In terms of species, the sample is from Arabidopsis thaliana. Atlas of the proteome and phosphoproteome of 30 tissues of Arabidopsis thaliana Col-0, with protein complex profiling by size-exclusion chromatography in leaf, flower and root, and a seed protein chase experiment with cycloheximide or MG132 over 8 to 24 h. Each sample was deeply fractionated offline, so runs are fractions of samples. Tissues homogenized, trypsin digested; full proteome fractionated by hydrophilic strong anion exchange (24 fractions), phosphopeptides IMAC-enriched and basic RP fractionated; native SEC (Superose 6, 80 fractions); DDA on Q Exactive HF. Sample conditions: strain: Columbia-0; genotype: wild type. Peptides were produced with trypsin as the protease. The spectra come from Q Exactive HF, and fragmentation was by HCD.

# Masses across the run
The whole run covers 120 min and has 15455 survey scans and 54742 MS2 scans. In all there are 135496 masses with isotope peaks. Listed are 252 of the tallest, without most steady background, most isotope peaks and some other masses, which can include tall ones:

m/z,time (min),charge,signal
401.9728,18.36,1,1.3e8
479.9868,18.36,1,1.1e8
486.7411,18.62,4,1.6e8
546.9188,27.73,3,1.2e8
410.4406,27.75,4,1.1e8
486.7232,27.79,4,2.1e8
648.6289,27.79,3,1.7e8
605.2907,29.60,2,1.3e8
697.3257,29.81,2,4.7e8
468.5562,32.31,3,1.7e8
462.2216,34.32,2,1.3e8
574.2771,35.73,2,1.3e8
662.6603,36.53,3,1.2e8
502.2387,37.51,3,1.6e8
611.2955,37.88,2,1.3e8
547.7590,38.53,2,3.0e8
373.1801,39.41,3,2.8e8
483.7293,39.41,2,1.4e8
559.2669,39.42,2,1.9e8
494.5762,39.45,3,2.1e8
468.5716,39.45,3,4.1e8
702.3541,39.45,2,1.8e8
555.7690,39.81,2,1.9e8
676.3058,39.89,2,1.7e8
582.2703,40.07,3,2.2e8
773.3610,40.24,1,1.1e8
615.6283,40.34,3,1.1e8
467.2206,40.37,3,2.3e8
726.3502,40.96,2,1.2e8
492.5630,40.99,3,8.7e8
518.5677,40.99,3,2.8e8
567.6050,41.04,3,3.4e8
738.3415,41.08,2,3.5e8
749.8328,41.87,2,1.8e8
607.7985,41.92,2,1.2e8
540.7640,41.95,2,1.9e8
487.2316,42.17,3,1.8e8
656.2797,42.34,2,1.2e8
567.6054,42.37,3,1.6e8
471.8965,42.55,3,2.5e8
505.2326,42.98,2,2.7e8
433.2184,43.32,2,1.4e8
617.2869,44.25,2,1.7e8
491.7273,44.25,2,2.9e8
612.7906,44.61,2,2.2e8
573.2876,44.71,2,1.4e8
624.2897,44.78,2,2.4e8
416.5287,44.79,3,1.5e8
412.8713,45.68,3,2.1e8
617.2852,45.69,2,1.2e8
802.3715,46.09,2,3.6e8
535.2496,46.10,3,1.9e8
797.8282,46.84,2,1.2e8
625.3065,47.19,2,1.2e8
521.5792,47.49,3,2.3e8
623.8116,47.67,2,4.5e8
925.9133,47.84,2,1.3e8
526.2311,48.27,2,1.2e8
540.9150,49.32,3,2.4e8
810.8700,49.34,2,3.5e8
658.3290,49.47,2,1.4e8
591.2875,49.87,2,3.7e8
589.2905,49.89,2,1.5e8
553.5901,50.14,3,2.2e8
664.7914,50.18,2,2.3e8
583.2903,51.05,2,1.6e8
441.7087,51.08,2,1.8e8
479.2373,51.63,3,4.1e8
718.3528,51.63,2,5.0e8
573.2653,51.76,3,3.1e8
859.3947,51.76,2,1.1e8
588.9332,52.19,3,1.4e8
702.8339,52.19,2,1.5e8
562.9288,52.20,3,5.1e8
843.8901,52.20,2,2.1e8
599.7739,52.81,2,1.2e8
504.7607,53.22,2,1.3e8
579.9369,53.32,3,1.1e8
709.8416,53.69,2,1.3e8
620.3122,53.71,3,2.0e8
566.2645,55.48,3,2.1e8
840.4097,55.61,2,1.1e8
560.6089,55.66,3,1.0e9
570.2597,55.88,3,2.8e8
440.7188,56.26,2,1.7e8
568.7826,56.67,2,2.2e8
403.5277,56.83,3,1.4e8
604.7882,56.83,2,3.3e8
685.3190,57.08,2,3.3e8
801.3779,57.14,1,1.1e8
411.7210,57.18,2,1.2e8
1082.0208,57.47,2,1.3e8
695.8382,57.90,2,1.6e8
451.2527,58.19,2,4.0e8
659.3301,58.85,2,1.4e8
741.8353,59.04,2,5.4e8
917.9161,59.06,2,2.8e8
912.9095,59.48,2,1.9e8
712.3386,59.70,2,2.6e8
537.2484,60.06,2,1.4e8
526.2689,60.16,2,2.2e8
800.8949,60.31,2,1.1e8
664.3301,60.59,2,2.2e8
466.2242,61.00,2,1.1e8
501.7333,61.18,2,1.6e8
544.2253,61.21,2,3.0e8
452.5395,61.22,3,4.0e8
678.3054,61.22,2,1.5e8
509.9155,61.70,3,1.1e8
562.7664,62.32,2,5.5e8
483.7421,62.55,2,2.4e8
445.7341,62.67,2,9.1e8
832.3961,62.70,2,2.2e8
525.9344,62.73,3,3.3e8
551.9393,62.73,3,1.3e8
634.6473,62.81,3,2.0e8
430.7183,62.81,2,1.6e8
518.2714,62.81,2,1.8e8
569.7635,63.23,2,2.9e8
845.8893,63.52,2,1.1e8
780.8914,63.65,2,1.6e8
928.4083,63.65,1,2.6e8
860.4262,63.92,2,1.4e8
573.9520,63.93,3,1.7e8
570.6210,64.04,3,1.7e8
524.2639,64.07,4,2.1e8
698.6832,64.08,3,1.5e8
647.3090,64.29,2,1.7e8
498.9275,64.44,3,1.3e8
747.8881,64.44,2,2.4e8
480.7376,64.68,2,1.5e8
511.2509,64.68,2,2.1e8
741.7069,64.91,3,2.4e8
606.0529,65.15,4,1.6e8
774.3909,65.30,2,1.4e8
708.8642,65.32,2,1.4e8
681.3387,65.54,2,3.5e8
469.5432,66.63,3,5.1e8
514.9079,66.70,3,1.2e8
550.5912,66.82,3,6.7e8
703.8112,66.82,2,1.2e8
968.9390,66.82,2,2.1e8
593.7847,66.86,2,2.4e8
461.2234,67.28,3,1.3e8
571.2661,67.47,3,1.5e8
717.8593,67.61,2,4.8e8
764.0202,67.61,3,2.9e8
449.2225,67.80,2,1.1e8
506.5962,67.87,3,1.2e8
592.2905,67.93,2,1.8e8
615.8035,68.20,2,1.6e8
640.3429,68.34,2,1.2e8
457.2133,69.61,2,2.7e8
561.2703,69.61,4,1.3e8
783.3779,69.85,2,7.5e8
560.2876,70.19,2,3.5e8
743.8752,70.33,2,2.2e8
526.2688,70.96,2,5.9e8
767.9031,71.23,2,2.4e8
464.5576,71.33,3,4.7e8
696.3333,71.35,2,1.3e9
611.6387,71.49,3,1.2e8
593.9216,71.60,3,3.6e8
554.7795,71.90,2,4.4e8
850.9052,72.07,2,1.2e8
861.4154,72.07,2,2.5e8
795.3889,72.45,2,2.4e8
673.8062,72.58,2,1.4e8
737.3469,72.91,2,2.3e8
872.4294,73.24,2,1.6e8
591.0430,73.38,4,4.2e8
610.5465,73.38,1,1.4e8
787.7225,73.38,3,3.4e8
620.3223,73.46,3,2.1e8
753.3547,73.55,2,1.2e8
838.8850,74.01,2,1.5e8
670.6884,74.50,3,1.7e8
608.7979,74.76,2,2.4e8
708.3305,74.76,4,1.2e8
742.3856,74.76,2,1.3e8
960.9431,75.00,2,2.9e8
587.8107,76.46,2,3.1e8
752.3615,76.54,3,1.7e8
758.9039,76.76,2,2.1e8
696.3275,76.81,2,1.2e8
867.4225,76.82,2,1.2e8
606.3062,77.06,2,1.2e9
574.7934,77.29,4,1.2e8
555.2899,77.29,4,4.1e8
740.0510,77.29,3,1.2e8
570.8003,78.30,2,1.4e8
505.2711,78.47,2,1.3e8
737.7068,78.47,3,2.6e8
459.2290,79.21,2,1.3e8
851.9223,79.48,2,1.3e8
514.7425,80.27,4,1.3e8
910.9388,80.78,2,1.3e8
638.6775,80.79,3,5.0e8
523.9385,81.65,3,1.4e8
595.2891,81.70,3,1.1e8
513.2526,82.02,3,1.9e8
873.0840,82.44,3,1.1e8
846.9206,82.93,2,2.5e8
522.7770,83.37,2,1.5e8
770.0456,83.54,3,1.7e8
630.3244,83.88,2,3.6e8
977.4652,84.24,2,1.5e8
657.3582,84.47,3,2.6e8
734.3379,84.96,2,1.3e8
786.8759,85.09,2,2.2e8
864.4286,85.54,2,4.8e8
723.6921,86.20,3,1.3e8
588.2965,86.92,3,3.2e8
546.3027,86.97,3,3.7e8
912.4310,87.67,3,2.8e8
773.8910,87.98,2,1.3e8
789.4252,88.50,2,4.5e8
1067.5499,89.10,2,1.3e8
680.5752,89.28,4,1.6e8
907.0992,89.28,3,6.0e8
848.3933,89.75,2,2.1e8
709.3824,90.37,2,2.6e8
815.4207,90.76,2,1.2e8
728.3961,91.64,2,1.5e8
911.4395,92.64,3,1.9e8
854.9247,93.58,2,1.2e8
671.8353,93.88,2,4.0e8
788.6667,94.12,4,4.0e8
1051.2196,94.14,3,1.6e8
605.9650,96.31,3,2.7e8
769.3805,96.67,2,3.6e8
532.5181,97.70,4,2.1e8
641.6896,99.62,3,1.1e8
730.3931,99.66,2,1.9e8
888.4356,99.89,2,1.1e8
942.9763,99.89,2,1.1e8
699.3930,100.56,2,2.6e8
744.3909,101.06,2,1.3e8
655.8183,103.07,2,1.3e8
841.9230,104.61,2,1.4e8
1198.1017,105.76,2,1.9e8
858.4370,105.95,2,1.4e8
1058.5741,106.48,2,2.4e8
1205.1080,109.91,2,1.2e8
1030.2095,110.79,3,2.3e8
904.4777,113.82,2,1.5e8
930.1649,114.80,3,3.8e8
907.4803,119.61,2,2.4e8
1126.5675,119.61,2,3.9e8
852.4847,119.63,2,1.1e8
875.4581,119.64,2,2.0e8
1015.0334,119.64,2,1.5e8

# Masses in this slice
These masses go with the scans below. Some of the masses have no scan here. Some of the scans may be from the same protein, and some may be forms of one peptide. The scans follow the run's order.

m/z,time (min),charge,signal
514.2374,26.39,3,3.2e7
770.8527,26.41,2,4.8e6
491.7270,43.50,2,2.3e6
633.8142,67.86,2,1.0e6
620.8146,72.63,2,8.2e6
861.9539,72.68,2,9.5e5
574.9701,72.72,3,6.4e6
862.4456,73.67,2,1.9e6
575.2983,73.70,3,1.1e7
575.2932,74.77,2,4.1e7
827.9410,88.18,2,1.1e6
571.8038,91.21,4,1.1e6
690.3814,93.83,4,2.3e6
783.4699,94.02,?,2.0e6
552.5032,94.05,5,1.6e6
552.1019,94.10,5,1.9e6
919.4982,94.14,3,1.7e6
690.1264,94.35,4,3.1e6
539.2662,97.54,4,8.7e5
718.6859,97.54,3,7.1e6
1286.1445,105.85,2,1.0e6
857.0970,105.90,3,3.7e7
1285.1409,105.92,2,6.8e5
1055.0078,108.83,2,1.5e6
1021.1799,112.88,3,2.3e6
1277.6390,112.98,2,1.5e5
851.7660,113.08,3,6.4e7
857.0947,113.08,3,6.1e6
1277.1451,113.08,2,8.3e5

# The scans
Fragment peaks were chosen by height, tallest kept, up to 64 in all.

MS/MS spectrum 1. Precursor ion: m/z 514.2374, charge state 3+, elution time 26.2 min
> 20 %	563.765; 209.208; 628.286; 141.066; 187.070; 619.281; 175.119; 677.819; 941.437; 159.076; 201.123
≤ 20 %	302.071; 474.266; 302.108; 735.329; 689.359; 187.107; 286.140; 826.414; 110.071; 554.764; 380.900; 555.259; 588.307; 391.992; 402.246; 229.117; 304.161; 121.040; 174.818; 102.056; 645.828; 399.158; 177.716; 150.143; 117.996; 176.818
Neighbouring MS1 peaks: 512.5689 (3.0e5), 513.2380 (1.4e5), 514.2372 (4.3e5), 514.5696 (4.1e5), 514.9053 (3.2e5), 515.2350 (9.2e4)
First choice: ADVEGQDHTNGIER (99%)
From: Vesicle-fusing ATPase (NSF, Q9M0Y8)
Annotated peaks: 102.06 is immonium E; 110.07 is immonium H; 159.08 is a2; 175.12 is y1; 187.07 is b2; 201.12 is int(VE-CO); 229.12 is int(VE); 286.14 is b3; 304.16 is y2; 474.27 is y4; 554.76 is y10-H2O++; 563.77 is y10++; 588.31 is y5; 619.28 is b12++; 628.29 is y11++; 677.82 is y12++; 689.36 is y6; 735.33 is y13++; 826.41 is y7; 941.44 is y8

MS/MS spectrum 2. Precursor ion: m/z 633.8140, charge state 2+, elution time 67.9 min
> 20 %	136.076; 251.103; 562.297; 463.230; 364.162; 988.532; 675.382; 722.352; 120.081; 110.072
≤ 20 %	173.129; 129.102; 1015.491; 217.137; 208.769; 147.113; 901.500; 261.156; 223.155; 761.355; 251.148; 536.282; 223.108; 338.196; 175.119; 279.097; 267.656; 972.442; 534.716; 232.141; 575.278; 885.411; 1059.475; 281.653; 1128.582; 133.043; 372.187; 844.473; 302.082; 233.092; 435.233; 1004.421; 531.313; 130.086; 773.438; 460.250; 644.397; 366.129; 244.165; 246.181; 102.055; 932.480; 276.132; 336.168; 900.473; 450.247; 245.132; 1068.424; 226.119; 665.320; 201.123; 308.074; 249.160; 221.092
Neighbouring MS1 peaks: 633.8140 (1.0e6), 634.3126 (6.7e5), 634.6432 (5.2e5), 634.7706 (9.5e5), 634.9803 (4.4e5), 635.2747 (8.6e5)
First choice: N(+0.98)YSGAELEGVVK (95%)
From: Vesicle-fusing ATPase (NSF, Q9M0Y8)
Annotated peaks: 102.06 is immonium E; 129.10 is y1-H2O; 130.09 is y1-NH3; 136.08 is immonium Y; 147.11 is y1; 246.18 is y2; 251.10 is a2; 279.10 is b2; 366.13 is b3; 531.31 is y5; 644.40 is y6; 773.44 is y7; 844.47 is y8; 901.50 is y9; 988.53 is y10; 1004.42 is b10-NH3

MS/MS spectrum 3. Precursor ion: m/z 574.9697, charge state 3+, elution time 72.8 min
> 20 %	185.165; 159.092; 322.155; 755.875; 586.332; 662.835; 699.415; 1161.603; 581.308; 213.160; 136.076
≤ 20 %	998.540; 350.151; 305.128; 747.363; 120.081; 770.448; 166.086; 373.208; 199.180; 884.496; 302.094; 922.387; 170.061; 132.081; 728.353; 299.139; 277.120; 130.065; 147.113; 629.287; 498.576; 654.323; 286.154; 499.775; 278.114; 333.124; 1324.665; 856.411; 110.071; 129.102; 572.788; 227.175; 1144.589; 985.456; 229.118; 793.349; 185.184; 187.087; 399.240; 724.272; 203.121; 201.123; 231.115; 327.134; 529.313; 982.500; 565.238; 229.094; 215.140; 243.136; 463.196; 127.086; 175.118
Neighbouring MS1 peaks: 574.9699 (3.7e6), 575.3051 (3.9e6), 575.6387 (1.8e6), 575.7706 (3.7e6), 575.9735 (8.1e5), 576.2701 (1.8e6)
First choice: LVWYYNNALGRPEK (99%)
From: Gamma-aminobutyrate transaminase POP2, mitochondrial (POP2, Q94CE5)
Annotated peaks: 129.10 is y1-H2O; 136.08 is immonium Y; 147.11 is y1; 159.09 is immonium W; 185.17 is a2; 213.16 is b2; 229.09 is int(NN); 278.11 is int(YN); 286.15 is int(VW); 299.14 is int(YY-CO); 322.16 is int(WY-CO); 327.13 is int(YY); 350.15 is int(WY); 373.21 is y3; 399.24 is b3; 463.20 is int(YNNA); 499.78 is y9++; 529.31 is y4; 572.79 is y10-NH3++; 581.31 is y10++; 586.33 is y5; 654.32 is y11-NH3++; 662.84 is y11++; 699.42 is y6; 747.36 is y12-NH3++; 755.88 is y12++; 770.45 is y7; 884.50 is y8; 998.54 is y9; 1161.60 is y10; 1324.67 is y11

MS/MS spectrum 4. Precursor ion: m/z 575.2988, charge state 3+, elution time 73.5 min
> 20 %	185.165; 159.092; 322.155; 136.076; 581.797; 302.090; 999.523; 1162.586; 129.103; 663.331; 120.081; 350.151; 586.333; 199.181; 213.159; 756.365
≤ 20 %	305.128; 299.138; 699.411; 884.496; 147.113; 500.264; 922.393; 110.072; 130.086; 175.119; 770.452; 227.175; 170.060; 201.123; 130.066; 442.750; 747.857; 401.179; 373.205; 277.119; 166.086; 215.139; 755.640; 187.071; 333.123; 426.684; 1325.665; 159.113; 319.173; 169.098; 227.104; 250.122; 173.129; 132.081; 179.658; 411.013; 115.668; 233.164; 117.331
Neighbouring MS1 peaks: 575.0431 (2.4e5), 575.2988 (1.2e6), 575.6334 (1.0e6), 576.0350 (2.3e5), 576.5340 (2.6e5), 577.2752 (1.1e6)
Relative to scan 3, the neutral mass is about 0.99 Da heavier. The peaks in common include scan 3's b2, y1, y3, y5, y6, y7 and y8. Shifted by that mass, divided by the ion's charge: scan 3's y9 to 999.52, y9++ to 500.26, y10 to 1162.59, y10++ to 581.80, y11 to 1325.67.
First choice: LVWYYN(+0.98)NALGRPEK (99%)
From: Gamma-aminobutyrate transaminase POP2, mitochondrial (POP2, Q94CE5)
Annotated peaks: 129.10 is y1-H2O; 130.07 is y2-NH3++; 130.09 is y1-NH3; 136.08 is immonium Y; 147.11 is y1; 159.09 is immonium W; 185.17 is a2; 213.16 is b2; 227.10 is int(PE); 322.16 is int(WY-CO); 350.15 is int(WY); 373.21 is y3; 442.75 is y8++; 500.26 is y9++; 581.80 is y10++; 586.33 is y5; 663.33 is y11++; 699.41 is y6; 747.86 is y12-NH3++; 756.37 is y12++; 770.45 is y7; 884.50 is y8; 999.52 is y9; 1162.59 is y10; 1325.67 is y11

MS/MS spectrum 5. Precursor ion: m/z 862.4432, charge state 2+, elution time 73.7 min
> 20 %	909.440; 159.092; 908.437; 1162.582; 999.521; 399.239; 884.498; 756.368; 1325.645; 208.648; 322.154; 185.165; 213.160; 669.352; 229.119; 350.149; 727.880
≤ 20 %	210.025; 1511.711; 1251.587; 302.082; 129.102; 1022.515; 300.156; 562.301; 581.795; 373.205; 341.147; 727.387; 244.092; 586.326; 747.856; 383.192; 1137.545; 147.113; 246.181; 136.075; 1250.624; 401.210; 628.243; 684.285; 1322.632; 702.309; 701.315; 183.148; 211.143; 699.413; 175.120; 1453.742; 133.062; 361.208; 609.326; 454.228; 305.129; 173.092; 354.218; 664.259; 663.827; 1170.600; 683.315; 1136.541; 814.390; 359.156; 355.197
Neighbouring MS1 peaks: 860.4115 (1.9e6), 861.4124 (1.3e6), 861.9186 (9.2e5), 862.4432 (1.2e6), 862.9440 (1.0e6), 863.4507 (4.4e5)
Same neutral mass as scan 4, in a different charge state and at about the same time. Shared peaks include that scan's y5, y6, y8, y9, y10, y10++, y11 and y12++.
First choice: LVWYYN(+0.98)NALGRPEK (99%)
From: Gamma-aminobutyrate transaminase POP2, mitochondrial (POP2, Q94CE5)
Annotated peaks: 129.10 is y1-H2O; 136.08 is immonium Y; 147.11 is y1; 159.09 is immonium W; 185.17 is a2; 213.16 is b2; 322.15 is int(WY-CO); 350.15 is int(WY); 355.20 is y3-H2O; 373.21 is y3; 399.24 is b3; 562.30 is b4; 581.80 is y10++; 586.33 is y5; 628.24 is int(WYYN(+0.98)); 699.41 is y6; 747.86 is y12-NH3++; 756.37 is y12++; 884.50 is y8; 999.52 is y9; 1162.58 is y10; 1325.65 is y11; 1511.71 is y12

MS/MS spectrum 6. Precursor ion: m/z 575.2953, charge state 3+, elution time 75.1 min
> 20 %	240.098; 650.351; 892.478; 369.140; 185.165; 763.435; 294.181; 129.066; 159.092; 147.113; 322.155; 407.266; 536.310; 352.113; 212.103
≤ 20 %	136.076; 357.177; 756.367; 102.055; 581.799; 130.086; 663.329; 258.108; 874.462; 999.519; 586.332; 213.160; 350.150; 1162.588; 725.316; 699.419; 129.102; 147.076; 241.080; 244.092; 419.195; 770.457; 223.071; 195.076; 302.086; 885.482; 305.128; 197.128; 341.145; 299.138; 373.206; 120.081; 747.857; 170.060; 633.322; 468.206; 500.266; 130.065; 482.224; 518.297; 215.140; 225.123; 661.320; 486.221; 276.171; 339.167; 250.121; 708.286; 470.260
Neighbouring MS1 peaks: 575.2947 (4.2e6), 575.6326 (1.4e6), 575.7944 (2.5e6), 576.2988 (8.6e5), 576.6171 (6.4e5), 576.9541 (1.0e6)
Same neutral mass as scan 5, at another charge. A modification may sit on another residue here, which would move the fragments between the two sites. Recurring here: scan 5's y1, y3, y5, y6, y9, y10, y10++ and y12++.
First choice: LVWYYNN(+0.98)ALGRPEK (95%)
From: Gamma-aminobutyrate transaminase POP2, mitochondrial (POP2, Q94CE5)
Annotated peaks: 102.06 is immonium E; 129.10 is y1-H2O; 130.09 is y1-NH3; 136.08 is immonium Y; 147.11 is y1; 159.09 is immonium W; 185.17 is a2; 213.16 is b2; 357.18 is int(N(+0.98)ALG); 373.21 is y3; 500.27 is y9++; 581.80 is y10++; 586.33 is y5; 663.33 is y11++; 699.42 is y6; 747.86 is y12-NH3++; 756.37 is y12++; 770.46 is y7; 885.48 is y8; 999.52 is y9; 1162.59 is y10

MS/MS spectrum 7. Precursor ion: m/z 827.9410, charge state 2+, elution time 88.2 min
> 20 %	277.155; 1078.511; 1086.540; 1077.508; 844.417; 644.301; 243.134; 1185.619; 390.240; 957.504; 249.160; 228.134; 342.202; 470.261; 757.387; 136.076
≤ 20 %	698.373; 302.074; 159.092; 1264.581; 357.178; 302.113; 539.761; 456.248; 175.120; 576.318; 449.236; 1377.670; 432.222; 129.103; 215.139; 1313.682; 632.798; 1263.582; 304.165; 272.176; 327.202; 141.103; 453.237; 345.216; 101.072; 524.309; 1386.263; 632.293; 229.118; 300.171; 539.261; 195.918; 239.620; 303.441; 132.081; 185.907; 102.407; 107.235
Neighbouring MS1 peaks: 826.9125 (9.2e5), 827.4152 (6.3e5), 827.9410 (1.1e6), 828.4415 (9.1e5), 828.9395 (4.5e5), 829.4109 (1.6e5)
First choice: LEVQVEISLPDEAGR (90%)
From: Vesicle-fusing ATPase (NSF, Q9M0Y8)
Annotated peaks: 101.07 is immonium Q; 175.12 is y1; 215.14 is a2; 228.13 is int(VQ); 229.12 is int(EV); 243.13 is b2; 327.20 is int(VQV); 342.20 is b3; 357.18 is int(EVQ); 432.22 is y4; 453.24 is b4-NH3; 456.25 is int(EVQV); 470.26 is b4; 644.30 is y6; 698.37 is b6; 757.39 is y7; 844.42 is y8; 957.50 is y9; 1086.54 is y10; 1185.62 is y11; 1313.68 is y12
Another precursor seems to contribute: YLLWPSDSEINSTK [z=2] - 277.16 is b2; 390.24 is b3; 449.24 is y4; 576.32 is b4; 1077.51 is y10; 1263.58 is y11

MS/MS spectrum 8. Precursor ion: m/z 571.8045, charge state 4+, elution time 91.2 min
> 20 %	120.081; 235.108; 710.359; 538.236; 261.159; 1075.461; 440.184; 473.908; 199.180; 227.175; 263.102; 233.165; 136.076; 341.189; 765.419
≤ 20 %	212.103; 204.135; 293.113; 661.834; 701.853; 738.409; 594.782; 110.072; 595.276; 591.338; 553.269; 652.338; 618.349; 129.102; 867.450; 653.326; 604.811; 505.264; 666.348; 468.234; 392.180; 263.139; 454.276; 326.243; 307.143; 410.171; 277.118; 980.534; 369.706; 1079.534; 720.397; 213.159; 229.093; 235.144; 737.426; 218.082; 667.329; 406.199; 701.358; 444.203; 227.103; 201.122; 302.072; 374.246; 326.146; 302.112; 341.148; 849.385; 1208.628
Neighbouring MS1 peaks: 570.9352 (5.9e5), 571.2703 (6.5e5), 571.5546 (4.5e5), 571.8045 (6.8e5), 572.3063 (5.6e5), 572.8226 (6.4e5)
First choice: LLVYEFVPNNNLEFHLHGK selected as M+1 (90%)
Annotated peaks: 110.07 is immonium H; 120.08 is immonium F; 129.10 is y1-H2O; 136.08 is immonium Y; 199.18 is a2; 204.14 is y2; 212.10 is int(PN); 213.16 is int(LV); 227.18 is b2; 229.09 is int(NN); 235.14 is int(VY-CO); 263.14 is int(VY); 277.12 is int(EF); 293.11 is int(YE); 326.15 is int(PNN); 326.24 is b3; 341.19 is y3; 369.71 is y6++; 392.18 is int(VYE); 440.18 is int(YEF); 454.28 is y4; 473.91 is y12+++; 505.26 is int(LVYE); 553.27 is int(PNNNL); 591.34 is y5; 604.81 is y10++; 618.35 is b5; 653.33 is y16+++; 661.83 is y11++; 701.36 is y12-H2O++; 701.85 is y12-NH3++; 710.36 is y12++; 737.43 is a6; 738.41 is y6; 765.42 is b6; 867.45 is y7; 980.53 is y8; 1208.63 is y10

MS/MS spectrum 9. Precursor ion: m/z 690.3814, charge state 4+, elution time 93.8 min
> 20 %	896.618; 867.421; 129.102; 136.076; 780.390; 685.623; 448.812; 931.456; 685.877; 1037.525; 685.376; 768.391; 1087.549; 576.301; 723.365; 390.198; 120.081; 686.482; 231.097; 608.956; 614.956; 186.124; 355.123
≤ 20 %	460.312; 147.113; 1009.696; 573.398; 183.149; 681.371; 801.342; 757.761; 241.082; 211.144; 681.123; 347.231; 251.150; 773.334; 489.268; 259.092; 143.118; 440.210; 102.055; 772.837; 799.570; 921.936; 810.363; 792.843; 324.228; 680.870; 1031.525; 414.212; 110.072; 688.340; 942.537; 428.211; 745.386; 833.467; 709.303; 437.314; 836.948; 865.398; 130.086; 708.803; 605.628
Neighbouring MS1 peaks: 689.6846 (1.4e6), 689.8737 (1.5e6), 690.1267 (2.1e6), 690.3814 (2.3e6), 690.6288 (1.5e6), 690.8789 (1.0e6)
First choice: EENIHLHTEDSEQGKLPLLILSLK selected as M+2 (98%)
From: Alpha/beta-Hydrolases superfamily protein (At5g25770, A8MQE3)
Annotated peaks: 102.06 is a1; 110.07 is immonium H; 129.10 is y1-H2O; 130.09 is y1-NH3; 147.11 is y1; 183.15 is int(LP-CO); 186.12 is int(GK); 211.14 is int(LP); 231.10 is a2; 241.08 is b2-H2O; 251.15 is int(IH); 259.09 is b2; 324.23 is int(LPL); 347.23 is y3; 355.12 is b3-H2O; 428.21 is b7-H2O++; 437.31 is int(LPLL); 448.81 is y8++; 460.31 is y4; 573.40 is y5; 685.38 is precursor-H2O++++; 685.62 is precursor-NH3++++; 685.88 is precursor-NH3++++ 13C; 686.48 is y6; 708.80 is b12-H2O++; 709.30 is b12-NH3++; 757.76 is y20+++; 772.84 is b13-H2O++; 773.33 is b13-NH3++; 799.57 is y7; 801.34 is b14-H2O++; 833.47 is y22+++; 865.40 is b15-H2O++; 896.62 is y8; 921.94 is b16-H2O++; 942.54 is y17++; 1009.70 is y9

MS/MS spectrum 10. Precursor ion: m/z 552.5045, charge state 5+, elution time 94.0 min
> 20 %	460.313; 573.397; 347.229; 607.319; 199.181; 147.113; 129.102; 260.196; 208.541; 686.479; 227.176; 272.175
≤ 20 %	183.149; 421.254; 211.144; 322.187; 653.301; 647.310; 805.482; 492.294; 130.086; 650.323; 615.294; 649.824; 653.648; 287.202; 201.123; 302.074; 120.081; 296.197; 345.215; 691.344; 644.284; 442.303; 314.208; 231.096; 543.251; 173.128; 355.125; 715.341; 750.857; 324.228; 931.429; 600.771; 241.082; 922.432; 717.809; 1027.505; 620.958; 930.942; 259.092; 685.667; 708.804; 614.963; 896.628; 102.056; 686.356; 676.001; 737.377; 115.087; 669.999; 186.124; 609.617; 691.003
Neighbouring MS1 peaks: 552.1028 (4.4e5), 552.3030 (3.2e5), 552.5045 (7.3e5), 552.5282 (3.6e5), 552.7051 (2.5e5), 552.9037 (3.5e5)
First choice: EENIHLHTEDSEQGKLPLLILSLK selected as M+2 (90%)
From: Alpha/beta-Hydrolases superfamily protein (At5g25770, A8MQE3)
Annotated peaks: 102.06 is a1; 129.10 is y1-H2O; 130.09 is y1-NH3; 147.11 is y1; 173.13 is int(LS-CO); 183.15 is int(LP-CO); 186.12 is int(GK); 199.18 is int(LL-CO); 201.12 is int(LS); 211.14 is int(LP); 227.18 is int(LL); 231.10 is a2; 241.08 is b2-H2O; 259.09 is b2; 260.20 is y2; 287.20 is y5++; 296.20 is int(ILS-H2O); 314.21 is int(ILS); 324.23 is int(LPL); 347.23 is y3; 355.13 is b3-H2O; 442.30 is y4-H2O; 460.31 is y4; 543.25 is b9-H2O++; 573.40 is y5; 600.77 is b10-H2O++; 620.96 is b16+++; 644.28 is b11-H2O++; 686.48 is y6; 691.00 is b18+++; 691.34 is b18+++ 13C; 708.80 is b12-H2O++; 717.81 is b12++; 922.43 is b16-NH3++; 930.94 is b16++; 1027.51 is b18-NH3++

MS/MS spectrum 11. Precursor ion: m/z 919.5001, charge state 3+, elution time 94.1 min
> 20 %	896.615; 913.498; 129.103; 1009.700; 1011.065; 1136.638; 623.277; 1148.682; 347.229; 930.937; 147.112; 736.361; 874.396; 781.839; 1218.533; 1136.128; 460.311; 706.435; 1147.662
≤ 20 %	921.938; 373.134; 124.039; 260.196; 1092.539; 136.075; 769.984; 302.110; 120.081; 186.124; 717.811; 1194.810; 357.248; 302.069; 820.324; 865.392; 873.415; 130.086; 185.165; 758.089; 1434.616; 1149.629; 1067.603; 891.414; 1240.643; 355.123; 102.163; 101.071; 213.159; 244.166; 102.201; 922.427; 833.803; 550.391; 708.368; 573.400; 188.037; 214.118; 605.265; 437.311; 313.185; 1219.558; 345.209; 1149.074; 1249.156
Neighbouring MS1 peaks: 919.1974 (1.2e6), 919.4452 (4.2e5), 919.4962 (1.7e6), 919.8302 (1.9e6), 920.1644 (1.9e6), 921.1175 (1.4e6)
First choice: EENIHLHTEDSEQGKLPLLILSLK (99%)
From: Alpha/beta-Hydrolases superfamily protein (At5g25770, A8MQE3)
Annotated peaks: 101.07 is immonium Q; 129.10 is y1-H2O; 130.09 is y1-NH3; 147.11 is y1; 186.12 is int(GK); 260.20 is y2; 347.23 is y3; 355.12 is b3-H2O; 373.13 is b3; 437.31 is int(LPLL); 460.31 is y4; 573.40 is y5; 605.27 is b5-H2O; 623.28 is b5; 708.37 is a6; 717.81 is b12++; 736.36 is b6; 769.98 is y14++; 781.84 is b13++; 865.39 is b15-H2O++; 873.42 is b7; 874.40 is b15++; 896.62 is y8; 913.50 is precursor-H2O+++; 921.94 is b16-H2O++; 922.43 is b16-NH3++; 930.94 is b16++; 1009.70 is y9; 1011.07 is y18++; 1067.60 is y19++; 1092.54 is b19++; 1136.13 is y20++; 1136.64 is y20++ 13C; 1149.07 is b20++; 1194.81 is y11; 1218.53 is b10; 1240.64 is b22-NH3++; 1249.16 is b22++; 1434.62 is b12

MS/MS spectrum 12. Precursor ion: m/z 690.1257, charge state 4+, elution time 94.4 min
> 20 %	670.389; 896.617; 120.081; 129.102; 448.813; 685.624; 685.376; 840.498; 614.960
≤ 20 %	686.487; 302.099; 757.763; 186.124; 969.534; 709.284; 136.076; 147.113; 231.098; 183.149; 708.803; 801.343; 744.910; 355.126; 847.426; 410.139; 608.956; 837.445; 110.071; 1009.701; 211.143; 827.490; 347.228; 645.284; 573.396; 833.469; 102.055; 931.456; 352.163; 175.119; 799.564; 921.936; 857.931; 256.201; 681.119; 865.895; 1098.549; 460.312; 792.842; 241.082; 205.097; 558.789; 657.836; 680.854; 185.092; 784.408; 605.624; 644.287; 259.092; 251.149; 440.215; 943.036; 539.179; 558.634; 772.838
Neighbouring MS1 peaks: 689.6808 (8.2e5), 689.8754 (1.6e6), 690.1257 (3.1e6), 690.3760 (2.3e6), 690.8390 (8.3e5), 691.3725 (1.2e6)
First choice: EENIHLHTEDSEQGKLPLLILSLK selected as M+1 (90%)
From: Alpha/beta-Hydrolases superfamily protein (At5g25770, A8MQE3)
Annotated peaks: 102.06 is a1; 110.07 is immonium H; 129.10 is y1-H2O; 147.11 is y1; 183.15 is int(LP-CO); 186.12 is int(GK); 211.14 is int(LP); 231.10 is a2; 241.08 is b2-H2O; 251.15 is int(IH); 259.09 is b2; 347.23 is y3; 355.13 is b3-H2O; 448.81 is y8++; 460.31 is y4; 573.40 is y5; 644.29 is b11-H2O++; 685.38 is precursor-H2O++++; 685.62 is precursor-NH3++++; 686.49 is y6; 708.80 is b12-H2O++; 757.76 is y20+++; 772.84 is b13-H2O++; 799.56 is y7; 801.34 is b14-H2O++; 827.49 is y15++; 833.47 is y22+++; 896.62 is y8; 921.94 is b16-H2O++; 1009.70 is y9

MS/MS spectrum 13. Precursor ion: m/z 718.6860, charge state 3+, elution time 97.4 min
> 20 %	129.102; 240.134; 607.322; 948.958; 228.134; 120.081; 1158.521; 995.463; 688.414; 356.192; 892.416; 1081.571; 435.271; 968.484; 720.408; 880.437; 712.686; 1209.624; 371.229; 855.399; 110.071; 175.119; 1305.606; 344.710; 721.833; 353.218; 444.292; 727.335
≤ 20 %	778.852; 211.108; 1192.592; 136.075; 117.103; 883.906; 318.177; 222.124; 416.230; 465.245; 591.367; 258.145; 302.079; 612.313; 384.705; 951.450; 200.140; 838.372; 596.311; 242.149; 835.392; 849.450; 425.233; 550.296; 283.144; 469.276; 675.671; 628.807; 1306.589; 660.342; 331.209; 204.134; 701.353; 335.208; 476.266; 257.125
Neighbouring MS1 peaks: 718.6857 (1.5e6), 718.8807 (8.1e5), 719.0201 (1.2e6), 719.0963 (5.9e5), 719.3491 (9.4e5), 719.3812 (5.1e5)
First choice: EKININHFYDC(+57.02)LGDFIR (99%)
From: Vesicle-fusing ATPase (NSF, Q9M0Y8)
Annotated peaks: 110.07 is immonium H; 120.08 is immonium F; 136.08 is immonium Y; 175.12 is y1; 240.13 is b2-H2O; 258.15 is b2; 353.22 is b3-H2O; 371.23 is b3; 416.23 is b7-H2O++; 425.23 is b7++; 435.27 is y3; 550.30 is y4; 607.32 is y5; 628.81 is b10-H2O++; 675.67 is y16+++; 712.69 is precursor-H2O+++; 720.41 is y6; 721.83 is y11++; 778.85 is y12++; 835.39 is y13++; 849.45 is b7; 880.44 is y7; 883.91 is y14-NH3++; 892.42 is y14++; 948.96 is y15++; 995.46 is y8; 1158.52 is y9; 1305.61 is y10
Another precursor seems to contribute: VQQLLQDFFNGK [z=2] - 204.13 is y2; 228.13 is b2; 318.18 is y3; 356.19 is b3; 465.25 is y4; 469.28 is b4; 612.31 is y5; 855.40 is y7; 968.48 is y8; 1081.57 is y9; 1209.62 is y10

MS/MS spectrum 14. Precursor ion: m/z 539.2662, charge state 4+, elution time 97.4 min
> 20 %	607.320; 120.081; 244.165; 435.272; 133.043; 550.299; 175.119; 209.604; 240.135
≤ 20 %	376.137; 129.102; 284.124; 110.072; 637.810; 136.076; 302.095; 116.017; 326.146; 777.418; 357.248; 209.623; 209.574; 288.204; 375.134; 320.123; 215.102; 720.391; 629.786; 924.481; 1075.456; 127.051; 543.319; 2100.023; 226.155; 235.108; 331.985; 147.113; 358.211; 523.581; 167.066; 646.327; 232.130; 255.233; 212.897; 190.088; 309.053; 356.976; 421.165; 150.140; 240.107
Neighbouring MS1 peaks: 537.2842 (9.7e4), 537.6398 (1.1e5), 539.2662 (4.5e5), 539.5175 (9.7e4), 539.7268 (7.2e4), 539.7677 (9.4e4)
Same neutral mass as scan 13, at another charge and at about the same time. The peaks in common include that scan's y1, y3, y4 and y5.
First choice: EKININHFYDC(+57.02)LGDFIR (90%)
From: Vesicle-fusing ATPase (NSF, Q9M0Y8)
Annotated peaks: 110.07 is immonium H; 120.08 is immonium F; 133.04 is immonium C(cam); 136.08 is immonium Y; 175.12 is y1; 209.62 is y3-NH3++; 240.14 is b2-H2O; 288.20 is y2; 320.12 is int(GDF); 435.27 is y3; 550.30 is y4; 607.32 is y5; 637.81 is b10++

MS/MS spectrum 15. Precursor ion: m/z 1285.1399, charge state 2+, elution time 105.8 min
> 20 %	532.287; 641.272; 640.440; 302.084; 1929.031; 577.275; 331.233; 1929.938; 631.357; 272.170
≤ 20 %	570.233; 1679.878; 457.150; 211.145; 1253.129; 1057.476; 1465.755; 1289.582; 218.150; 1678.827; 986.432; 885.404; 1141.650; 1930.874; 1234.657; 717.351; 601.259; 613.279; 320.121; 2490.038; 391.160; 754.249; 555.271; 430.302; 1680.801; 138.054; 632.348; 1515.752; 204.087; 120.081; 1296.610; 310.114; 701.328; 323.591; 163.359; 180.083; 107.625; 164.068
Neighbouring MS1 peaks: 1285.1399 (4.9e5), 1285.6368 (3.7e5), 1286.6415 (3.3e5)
First choice: GHDM(+15.99)LAPFTAGWQSADLDPLVIAK (99%)
From: Gamma-aminobutyrate transaminase POP2, mitochondrial (POP2, Q94CE5)
Annotated peaks: 120.08 is immonium F; 211.15 is int(PL); 218.15 is y2; 310.11 is b3; 331.23 is y3; 430.30 is y4; 457.15 is b4; 570.23 is b5; 577.28 is b6-CH4SO; 613.28 is a6; 640.44 is y6; 641.27 is b6; 986.43 is b9; 1057.48 is b10; 1141.65 is y11; 1929.03 is y18

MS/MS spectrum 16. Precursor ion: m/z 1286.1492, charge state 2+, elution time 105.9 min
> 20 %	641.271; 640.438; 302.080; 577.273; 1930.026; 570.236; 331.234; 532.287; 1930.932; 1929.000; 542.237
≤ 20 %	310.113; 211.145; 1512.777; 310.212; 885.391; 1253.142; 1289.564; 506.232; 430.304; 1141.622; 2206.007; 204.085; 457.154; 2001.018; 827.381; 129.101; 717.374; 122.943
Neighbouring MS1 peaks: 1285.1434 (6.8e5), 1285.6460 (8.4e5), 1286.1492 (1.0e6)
First choice: GHDM(+15.99)LAPFTAGWQSADLDPLVIAK selected as M+2 (90%)
From: Gamma-aminobutyrate transaminase POP2, mitochondrial (POP2, Q94CE5)
Annotated peaks: 129.10 is y1-H2O; 211.15 is int(PL); 310.11 is b3; 310.21 is int(PLV); 331.23 is y3; 430.30 is y4; 457.15 is b4; 506.23 is b5-CH4SO; 542.24 is a5; 570.24 is b5; 577.27 is b6-CH4SO; 640.44 is y6; 641.27 is b6; 885.39 is b8; 1253.14 is precursor-CH4SO++; 1512.78 is y14; 1929.00 is y18

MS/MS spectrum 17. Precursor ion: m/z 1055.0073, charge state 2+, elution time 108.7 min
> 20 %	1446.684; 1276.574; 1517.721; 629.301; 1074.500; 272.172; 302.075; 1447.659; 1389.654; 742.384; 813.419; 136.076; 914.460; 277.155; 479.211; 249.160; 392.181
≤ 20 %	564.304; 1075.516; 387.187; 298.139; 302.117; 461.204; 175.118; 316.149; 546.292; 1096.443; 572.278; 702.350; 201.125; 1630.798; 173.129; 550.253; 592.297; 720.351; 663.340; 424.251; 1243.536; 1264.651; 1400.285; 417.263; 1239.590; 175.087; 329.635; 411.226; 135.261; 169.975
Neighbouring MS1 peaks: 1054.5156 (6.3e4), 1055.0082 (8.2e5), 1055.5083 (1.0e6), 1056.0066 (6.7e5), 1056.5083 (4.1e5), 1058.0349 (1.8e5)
First choice: YLDSLAGLW(+15.99)C(+57.02)TALGGNEPR (90%)
From: Gamma-aminobutyrate transaminase POP2, mitochondrial (POP2, Q94CE5)
Annotated peaks: 136.08 is immonium Y; 173.13 is int(SL-CO); 175.12 is y1; 201.13 is int(SL); 249.16 is a2; 272.17 is y2; 277.16 is b2; 298.14 is int(LDS-H2O); 316.15 is int(LDS); 387.19 is int(DSLA); 392.18 is b3; 461.20 is b4-H2O; 479.21 is b4; 564.30 is a5; 572.28 is y5; 592.30 is b5; 629.30 is y6; 663.34 is b6; 702.35 is b7-H2O; 720.35 is b7; 742.38 is y7; 813.42 is y8; 914.46 is y9; 1074.50 is y10; 1276.57 is y11; 1389.65 is y12; 1446.68 is y13; 1517.72 is y14; 1630.80 is y15

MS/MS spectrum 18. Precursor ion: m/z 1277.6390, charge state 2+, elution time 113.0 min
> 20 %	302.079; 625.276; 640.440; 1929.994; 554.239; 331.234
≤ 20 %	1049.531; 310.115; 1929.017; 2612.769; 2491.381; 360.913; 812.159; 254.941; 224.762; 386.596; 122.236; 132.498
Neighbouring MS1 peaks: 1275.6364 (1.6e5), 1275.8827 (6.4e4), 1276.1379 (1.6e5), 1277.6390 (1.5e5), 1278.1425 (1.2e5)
First choice: GHDMLAPFTAGWQSADLDPLVIAK selected as M+1 (35%) or GHDMLAPFTAGWQ(+0.98)SADLDPLVIAK (20%) or something unlisted (45%)
The 1 Da shift has two readings: isotope or deamidation.
From: Gamma-aminobutyrate transaminase POP2, mitochondrial (POP2, Q94CE5), if the peptide is right
Annotated peaks for the leading candidate: 310.12 is b3; 331.23 is y3; 554.24 is b5; 625.28 is b6; 640.44 is y6; 1929.02 is y18

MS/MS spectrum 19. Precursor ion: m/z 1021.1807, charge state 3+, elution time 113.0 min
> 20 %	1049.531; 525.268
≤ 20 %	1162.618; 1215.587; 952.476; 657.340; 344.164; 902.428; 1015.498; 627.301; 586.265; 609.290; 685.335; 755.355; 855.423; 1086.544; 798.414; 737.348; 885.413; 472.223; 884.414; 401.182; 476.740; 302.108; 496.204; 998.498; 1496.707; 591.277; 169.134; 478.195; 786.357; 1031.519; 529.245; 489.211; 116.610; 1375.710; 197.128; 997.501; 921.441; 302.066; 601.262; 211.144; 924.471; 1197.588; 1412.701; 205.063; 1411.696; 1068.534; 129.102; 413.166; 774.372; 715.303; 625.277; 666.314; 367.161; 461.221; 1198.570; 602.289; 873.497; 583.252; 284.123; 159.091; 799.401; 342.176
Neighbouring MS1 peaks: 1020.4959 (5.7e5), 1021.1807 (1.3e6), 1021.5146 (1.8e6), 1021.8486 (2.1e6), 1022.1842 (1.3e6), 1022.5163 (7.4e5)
First choice: EGPETIGAFIAEPVM(+15.99)GAGGVIPPPATYFEK (90%)
From: Gamma-aminobutyrate transaminase POP2, mitochondrial (POP2, Q94CE5)
Annotated peaks: 129.10 is y1-H2O; 169.13 is int(PV-CO); 197.13 is int(PV); 205.06 is int(M(+15.99)G); 211.14 is int(IP); 284.12 is b3; 344.16 is int(PVM(+15.99)); 401.18 is int(PVM(+15.99)G); 413.17 is b4; 472.22 is int(PVM(+15.99)GA); 476.74 is y8++; 496.20 is b5-H2O; 525.27 is y9++; 529.25 is int(PVM(+15.99)GAG); 609.29 is b6-H2O; 627.30 is b6; 666.31 is b7-H2O; 737.35 is b8-H2O; 755.36 is b8; 855.42 is y7; 884.41 is b9-H2O; 885.41 is b9-H2O 13C; 902.43 is b9; 952.48 is y8; 997.50 is b10-H2O; 1015.50 is b10; 1031.52 is y9-H2O; 1049.53 is y9; 1068.53 is b11-H2O; 1086.54 is b11; 1162.62 is y10; 1197.59 is b12-H2O; 1215.59 is b12; 1375.71 is y13; 1411.70 is b14; 1412.70 is b14 13C

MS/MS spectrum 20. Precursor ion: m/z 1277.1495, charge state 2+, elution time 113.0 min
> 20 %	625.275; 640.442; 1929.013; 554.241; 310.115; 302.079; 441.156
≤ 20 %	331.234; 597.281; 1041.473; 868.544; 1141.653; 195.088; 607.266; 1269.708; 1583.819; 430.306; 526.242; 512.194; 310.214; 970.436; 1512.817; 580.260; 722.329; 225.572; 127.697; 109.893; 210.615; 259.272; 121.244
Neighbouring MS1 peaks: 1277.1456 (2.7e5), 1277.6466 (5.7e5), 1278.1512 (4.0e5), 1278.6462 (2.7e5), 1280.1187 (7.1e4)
Against scan 15, this peptide measures about 15.98 Da lighter. The peaks in common include scan 15's b3, y3, y4, y6, y11 and y18. Moved by the same mass: that scan's b5 to 554.24, b9 to 970.44, b10 to 1041.47.
First choice: GHDMLAPFTAGWQSADLDPLVIAK (99%)
From: Gamma-aminobutyrate transaminase POP2, mitochondrial (POP2, Q94CE5)
Annotated peaks: 195.09 is b2; 310.12 is b3; 310.21 is int(PLV); 331.23 is y3; 430.31 is y4; 441.16 is b4; 526.24 is a5; 554.24 is b5; 597.28 is a6; 607.27 is b6-H2O; 625.28 is b6; 640.44 is y6; 722.33 is b7; 868.54 is y8; 970.44 is b9; 1041.47 is b10; 1141.65 is y11; 1269.71 is y12; 1512.82 is y14; 1583.82 is y15; 1929.01 is y18

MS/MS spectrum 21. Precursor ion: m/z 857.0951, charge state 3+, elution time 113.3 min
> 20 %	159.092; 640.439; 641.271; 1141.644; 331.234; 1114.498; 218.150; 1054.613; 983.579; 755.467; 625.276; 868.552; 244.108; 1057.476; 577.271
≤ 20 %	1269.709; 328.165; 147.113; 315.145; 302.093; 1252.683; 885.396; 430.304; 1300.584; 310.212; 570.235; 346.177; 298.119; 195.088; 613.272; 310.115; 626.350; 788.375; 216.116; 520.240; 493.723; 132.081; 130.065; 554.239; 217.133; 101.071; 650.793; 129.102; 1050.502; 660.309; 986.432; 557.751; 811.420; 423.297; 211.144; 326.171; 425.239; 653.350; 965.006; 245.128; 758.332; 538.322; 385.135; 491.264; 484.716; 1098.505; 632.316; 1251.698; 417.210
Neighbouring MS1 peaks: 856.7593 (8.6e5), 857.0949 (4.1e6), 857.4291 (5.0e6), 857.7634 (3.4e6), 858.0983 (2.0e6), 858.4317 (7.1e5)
Same neutral mass as scan 15, at another charge, but 7 min later. The peaks in common include scan 15's b6, b9, b10, y2, y3, y4, y6 and y11.
First choice: GHDM(+15.99)LAPFTAGWQSADLDPLVIAK (99%)
From: Gamma-aminobutyrate transaminase POP2, mitochondrial (POP2, Q94CE5)
Annotated peaks: 101.07 is immonium Q; 129.10 is y1-H2O; 147.11 is y1; 159.09 is immonium W; 195.09 is b2; 211.14 is int(PL); 217.13 is int(PF-CO); 218.15 is y2; 244.11 is int(GW); 245.13 is int(PF); 310.12 is b3; 310.21 is int(PLV); 315.15 is int(WQ); 326.17 is int(LDP); 328.17 is int(PFT-H2O); 331.23 is y3; 346.18 is int(PFT); 423.30 is int(PLVI); 425.24 is int(DPLV); 430.30 is y4; 484.72 is b9-H2O++; 493.72 is b9++; 520.24 is b10-H2O++; 557.75 is b11++; 570.24 is b5; 577.27 is b6-CH4SO; 626.35 is y12-H2O++; 640.44 is y6; 641.27 is b6; 650.79 is b12++; 660.31 is int(PFTAGW); 755.47 is y7; 758.33 is b14++; 868.55 is y8; 885.40 is b8; 965.01 is y18++; 983.58 is y9; 986.43 is b9; 1050.50 is b11-CH4SO; 1054.61 is y10; 1057.48 is b10; 1114.50 is b11; 1141.64 is y11; 1251.70 is y12-H2O; 1252.68 is y12-NH3; 1269.71 is y12; 1300.58 is b12

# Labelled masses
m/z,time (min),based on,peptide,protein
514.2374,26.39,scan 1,ADVEGQDHTNGIER,NSF
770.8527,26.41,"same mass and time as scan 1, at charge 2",ADVEGQDHTNGIER,NSF
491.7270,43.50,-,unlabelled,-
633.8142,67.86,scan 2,N(+0.98)YSGAELEGVVK,NSF
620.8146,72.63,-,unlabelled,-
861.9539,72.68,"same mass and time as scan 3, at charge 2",LVWYYNNALGRPEK,POP2
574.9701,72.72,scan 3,LVWYYNNALGRPEK,POP2
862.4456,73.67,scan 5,LVWYYN(+0.98)NALGRPEK,POP2
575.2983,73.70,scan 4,LVWYYN(+0.98)NALGRPEK,POP2
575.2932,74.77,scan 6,LVWYYNN(+0.98)ALGRPEK,POP2
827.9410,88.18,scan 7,LEVQVEISLPDEAGR,NSF
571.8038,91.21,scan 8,LLVYEFVPNNNLEFHLHGK selected as M+1,-
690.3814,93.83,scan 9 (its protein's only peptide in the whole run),EENIHLHTEDSEQGKLPLLILSLK selected as M+2,Alpha/beta-Hydrolases superfamily protein (A8MQE3) (rests on one peptide)
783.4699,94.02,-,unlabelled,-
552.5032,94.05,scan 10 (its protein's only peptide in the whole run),EENIHLHTEDSEQGKLPLLILSLK selected as M+2,Alpha/beta-Hydrolases superfamily protein (A8MQE3) (rests on one peptide)
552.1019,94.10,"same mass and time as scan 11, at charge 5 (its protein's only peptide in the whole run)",EENIHLHTEDSEQGKLPLLILSLK,Alpha/beta-Hydrolases superfamily protein (A8MQE3) (rests on one peptide)
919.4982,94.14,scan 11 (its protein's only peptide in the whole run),EENIHLHTEDSEQGKLPLLILSLK,Alpha/beta-Hydrolases superfamily protein (A8MQE3) (rests on one peptide)
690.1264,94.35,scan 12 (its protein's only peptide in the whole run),EENIHLHTEDSEQGKLPLLILSLK selected as M+1,Alpha/beta-Hydrolases superfamily protein (A8MQE3) (rests on one peptide)
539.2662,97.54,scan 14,EKININHFYDC(+57.02)LGDFIR,NSF
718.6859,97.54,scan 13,EKININHFYDC(+57.02)LGDFIR,NSF
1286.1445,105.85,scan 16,GHDM(+15.99)LAPFTAGWQSADLDPLVIAK selected as M+2,POP2
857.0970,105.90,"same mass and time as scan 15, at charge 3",GHDM(+15.99)LAPFTAGWQSADLDPLVIAK,POP2
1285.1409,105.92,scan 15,GHDM(+15.99)LAPFTAGWQSADLDPLVIAK,POP2
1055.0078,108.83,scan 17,YLDSLAGLW(+15.99)C(+57.02)TALGGNEPR,POP2
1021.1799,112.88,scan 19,EGPETIGAFIAEPVM(+15.99)GAGGVIPPPATYFEK,POP2
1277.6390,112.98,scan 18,GHDMLAPFTAGWQSADLDPLVIAK selected as M+1 (only a guess),"POP2, if the peptide is right"
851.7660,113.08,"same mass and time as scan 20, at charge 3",GHDMLAPFTAGWQSADLDPLVIAK,POP2
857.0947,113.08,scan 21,GHDM(+15.99)LAPFTAGWQSADLDPLVIAK,POP2
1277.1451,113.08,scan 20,GHDMLAPFTAGWQSADLDPLVIAK,POP2

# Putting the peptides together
- Scans 1, 2, 7, 13 and 14: 4 peptides of Vesicle-fusing ATPase (NSF, Q9M0Y8). These scans cover residues 159-172, 386-400, 432-443 and 723-739 of its 742 residues.
- Scans 3, 4, 5, 6, 15, 16, 17, 19, 20 and 21: 4 peptides of Gamma-aminobutyrate transaminase POP2, mitochondrial (POP2, Q94CE5). These scans cover residues 52-75, 89-107, 168-181 and 254-283 of its 504 residues. Scan 18 may belong here too.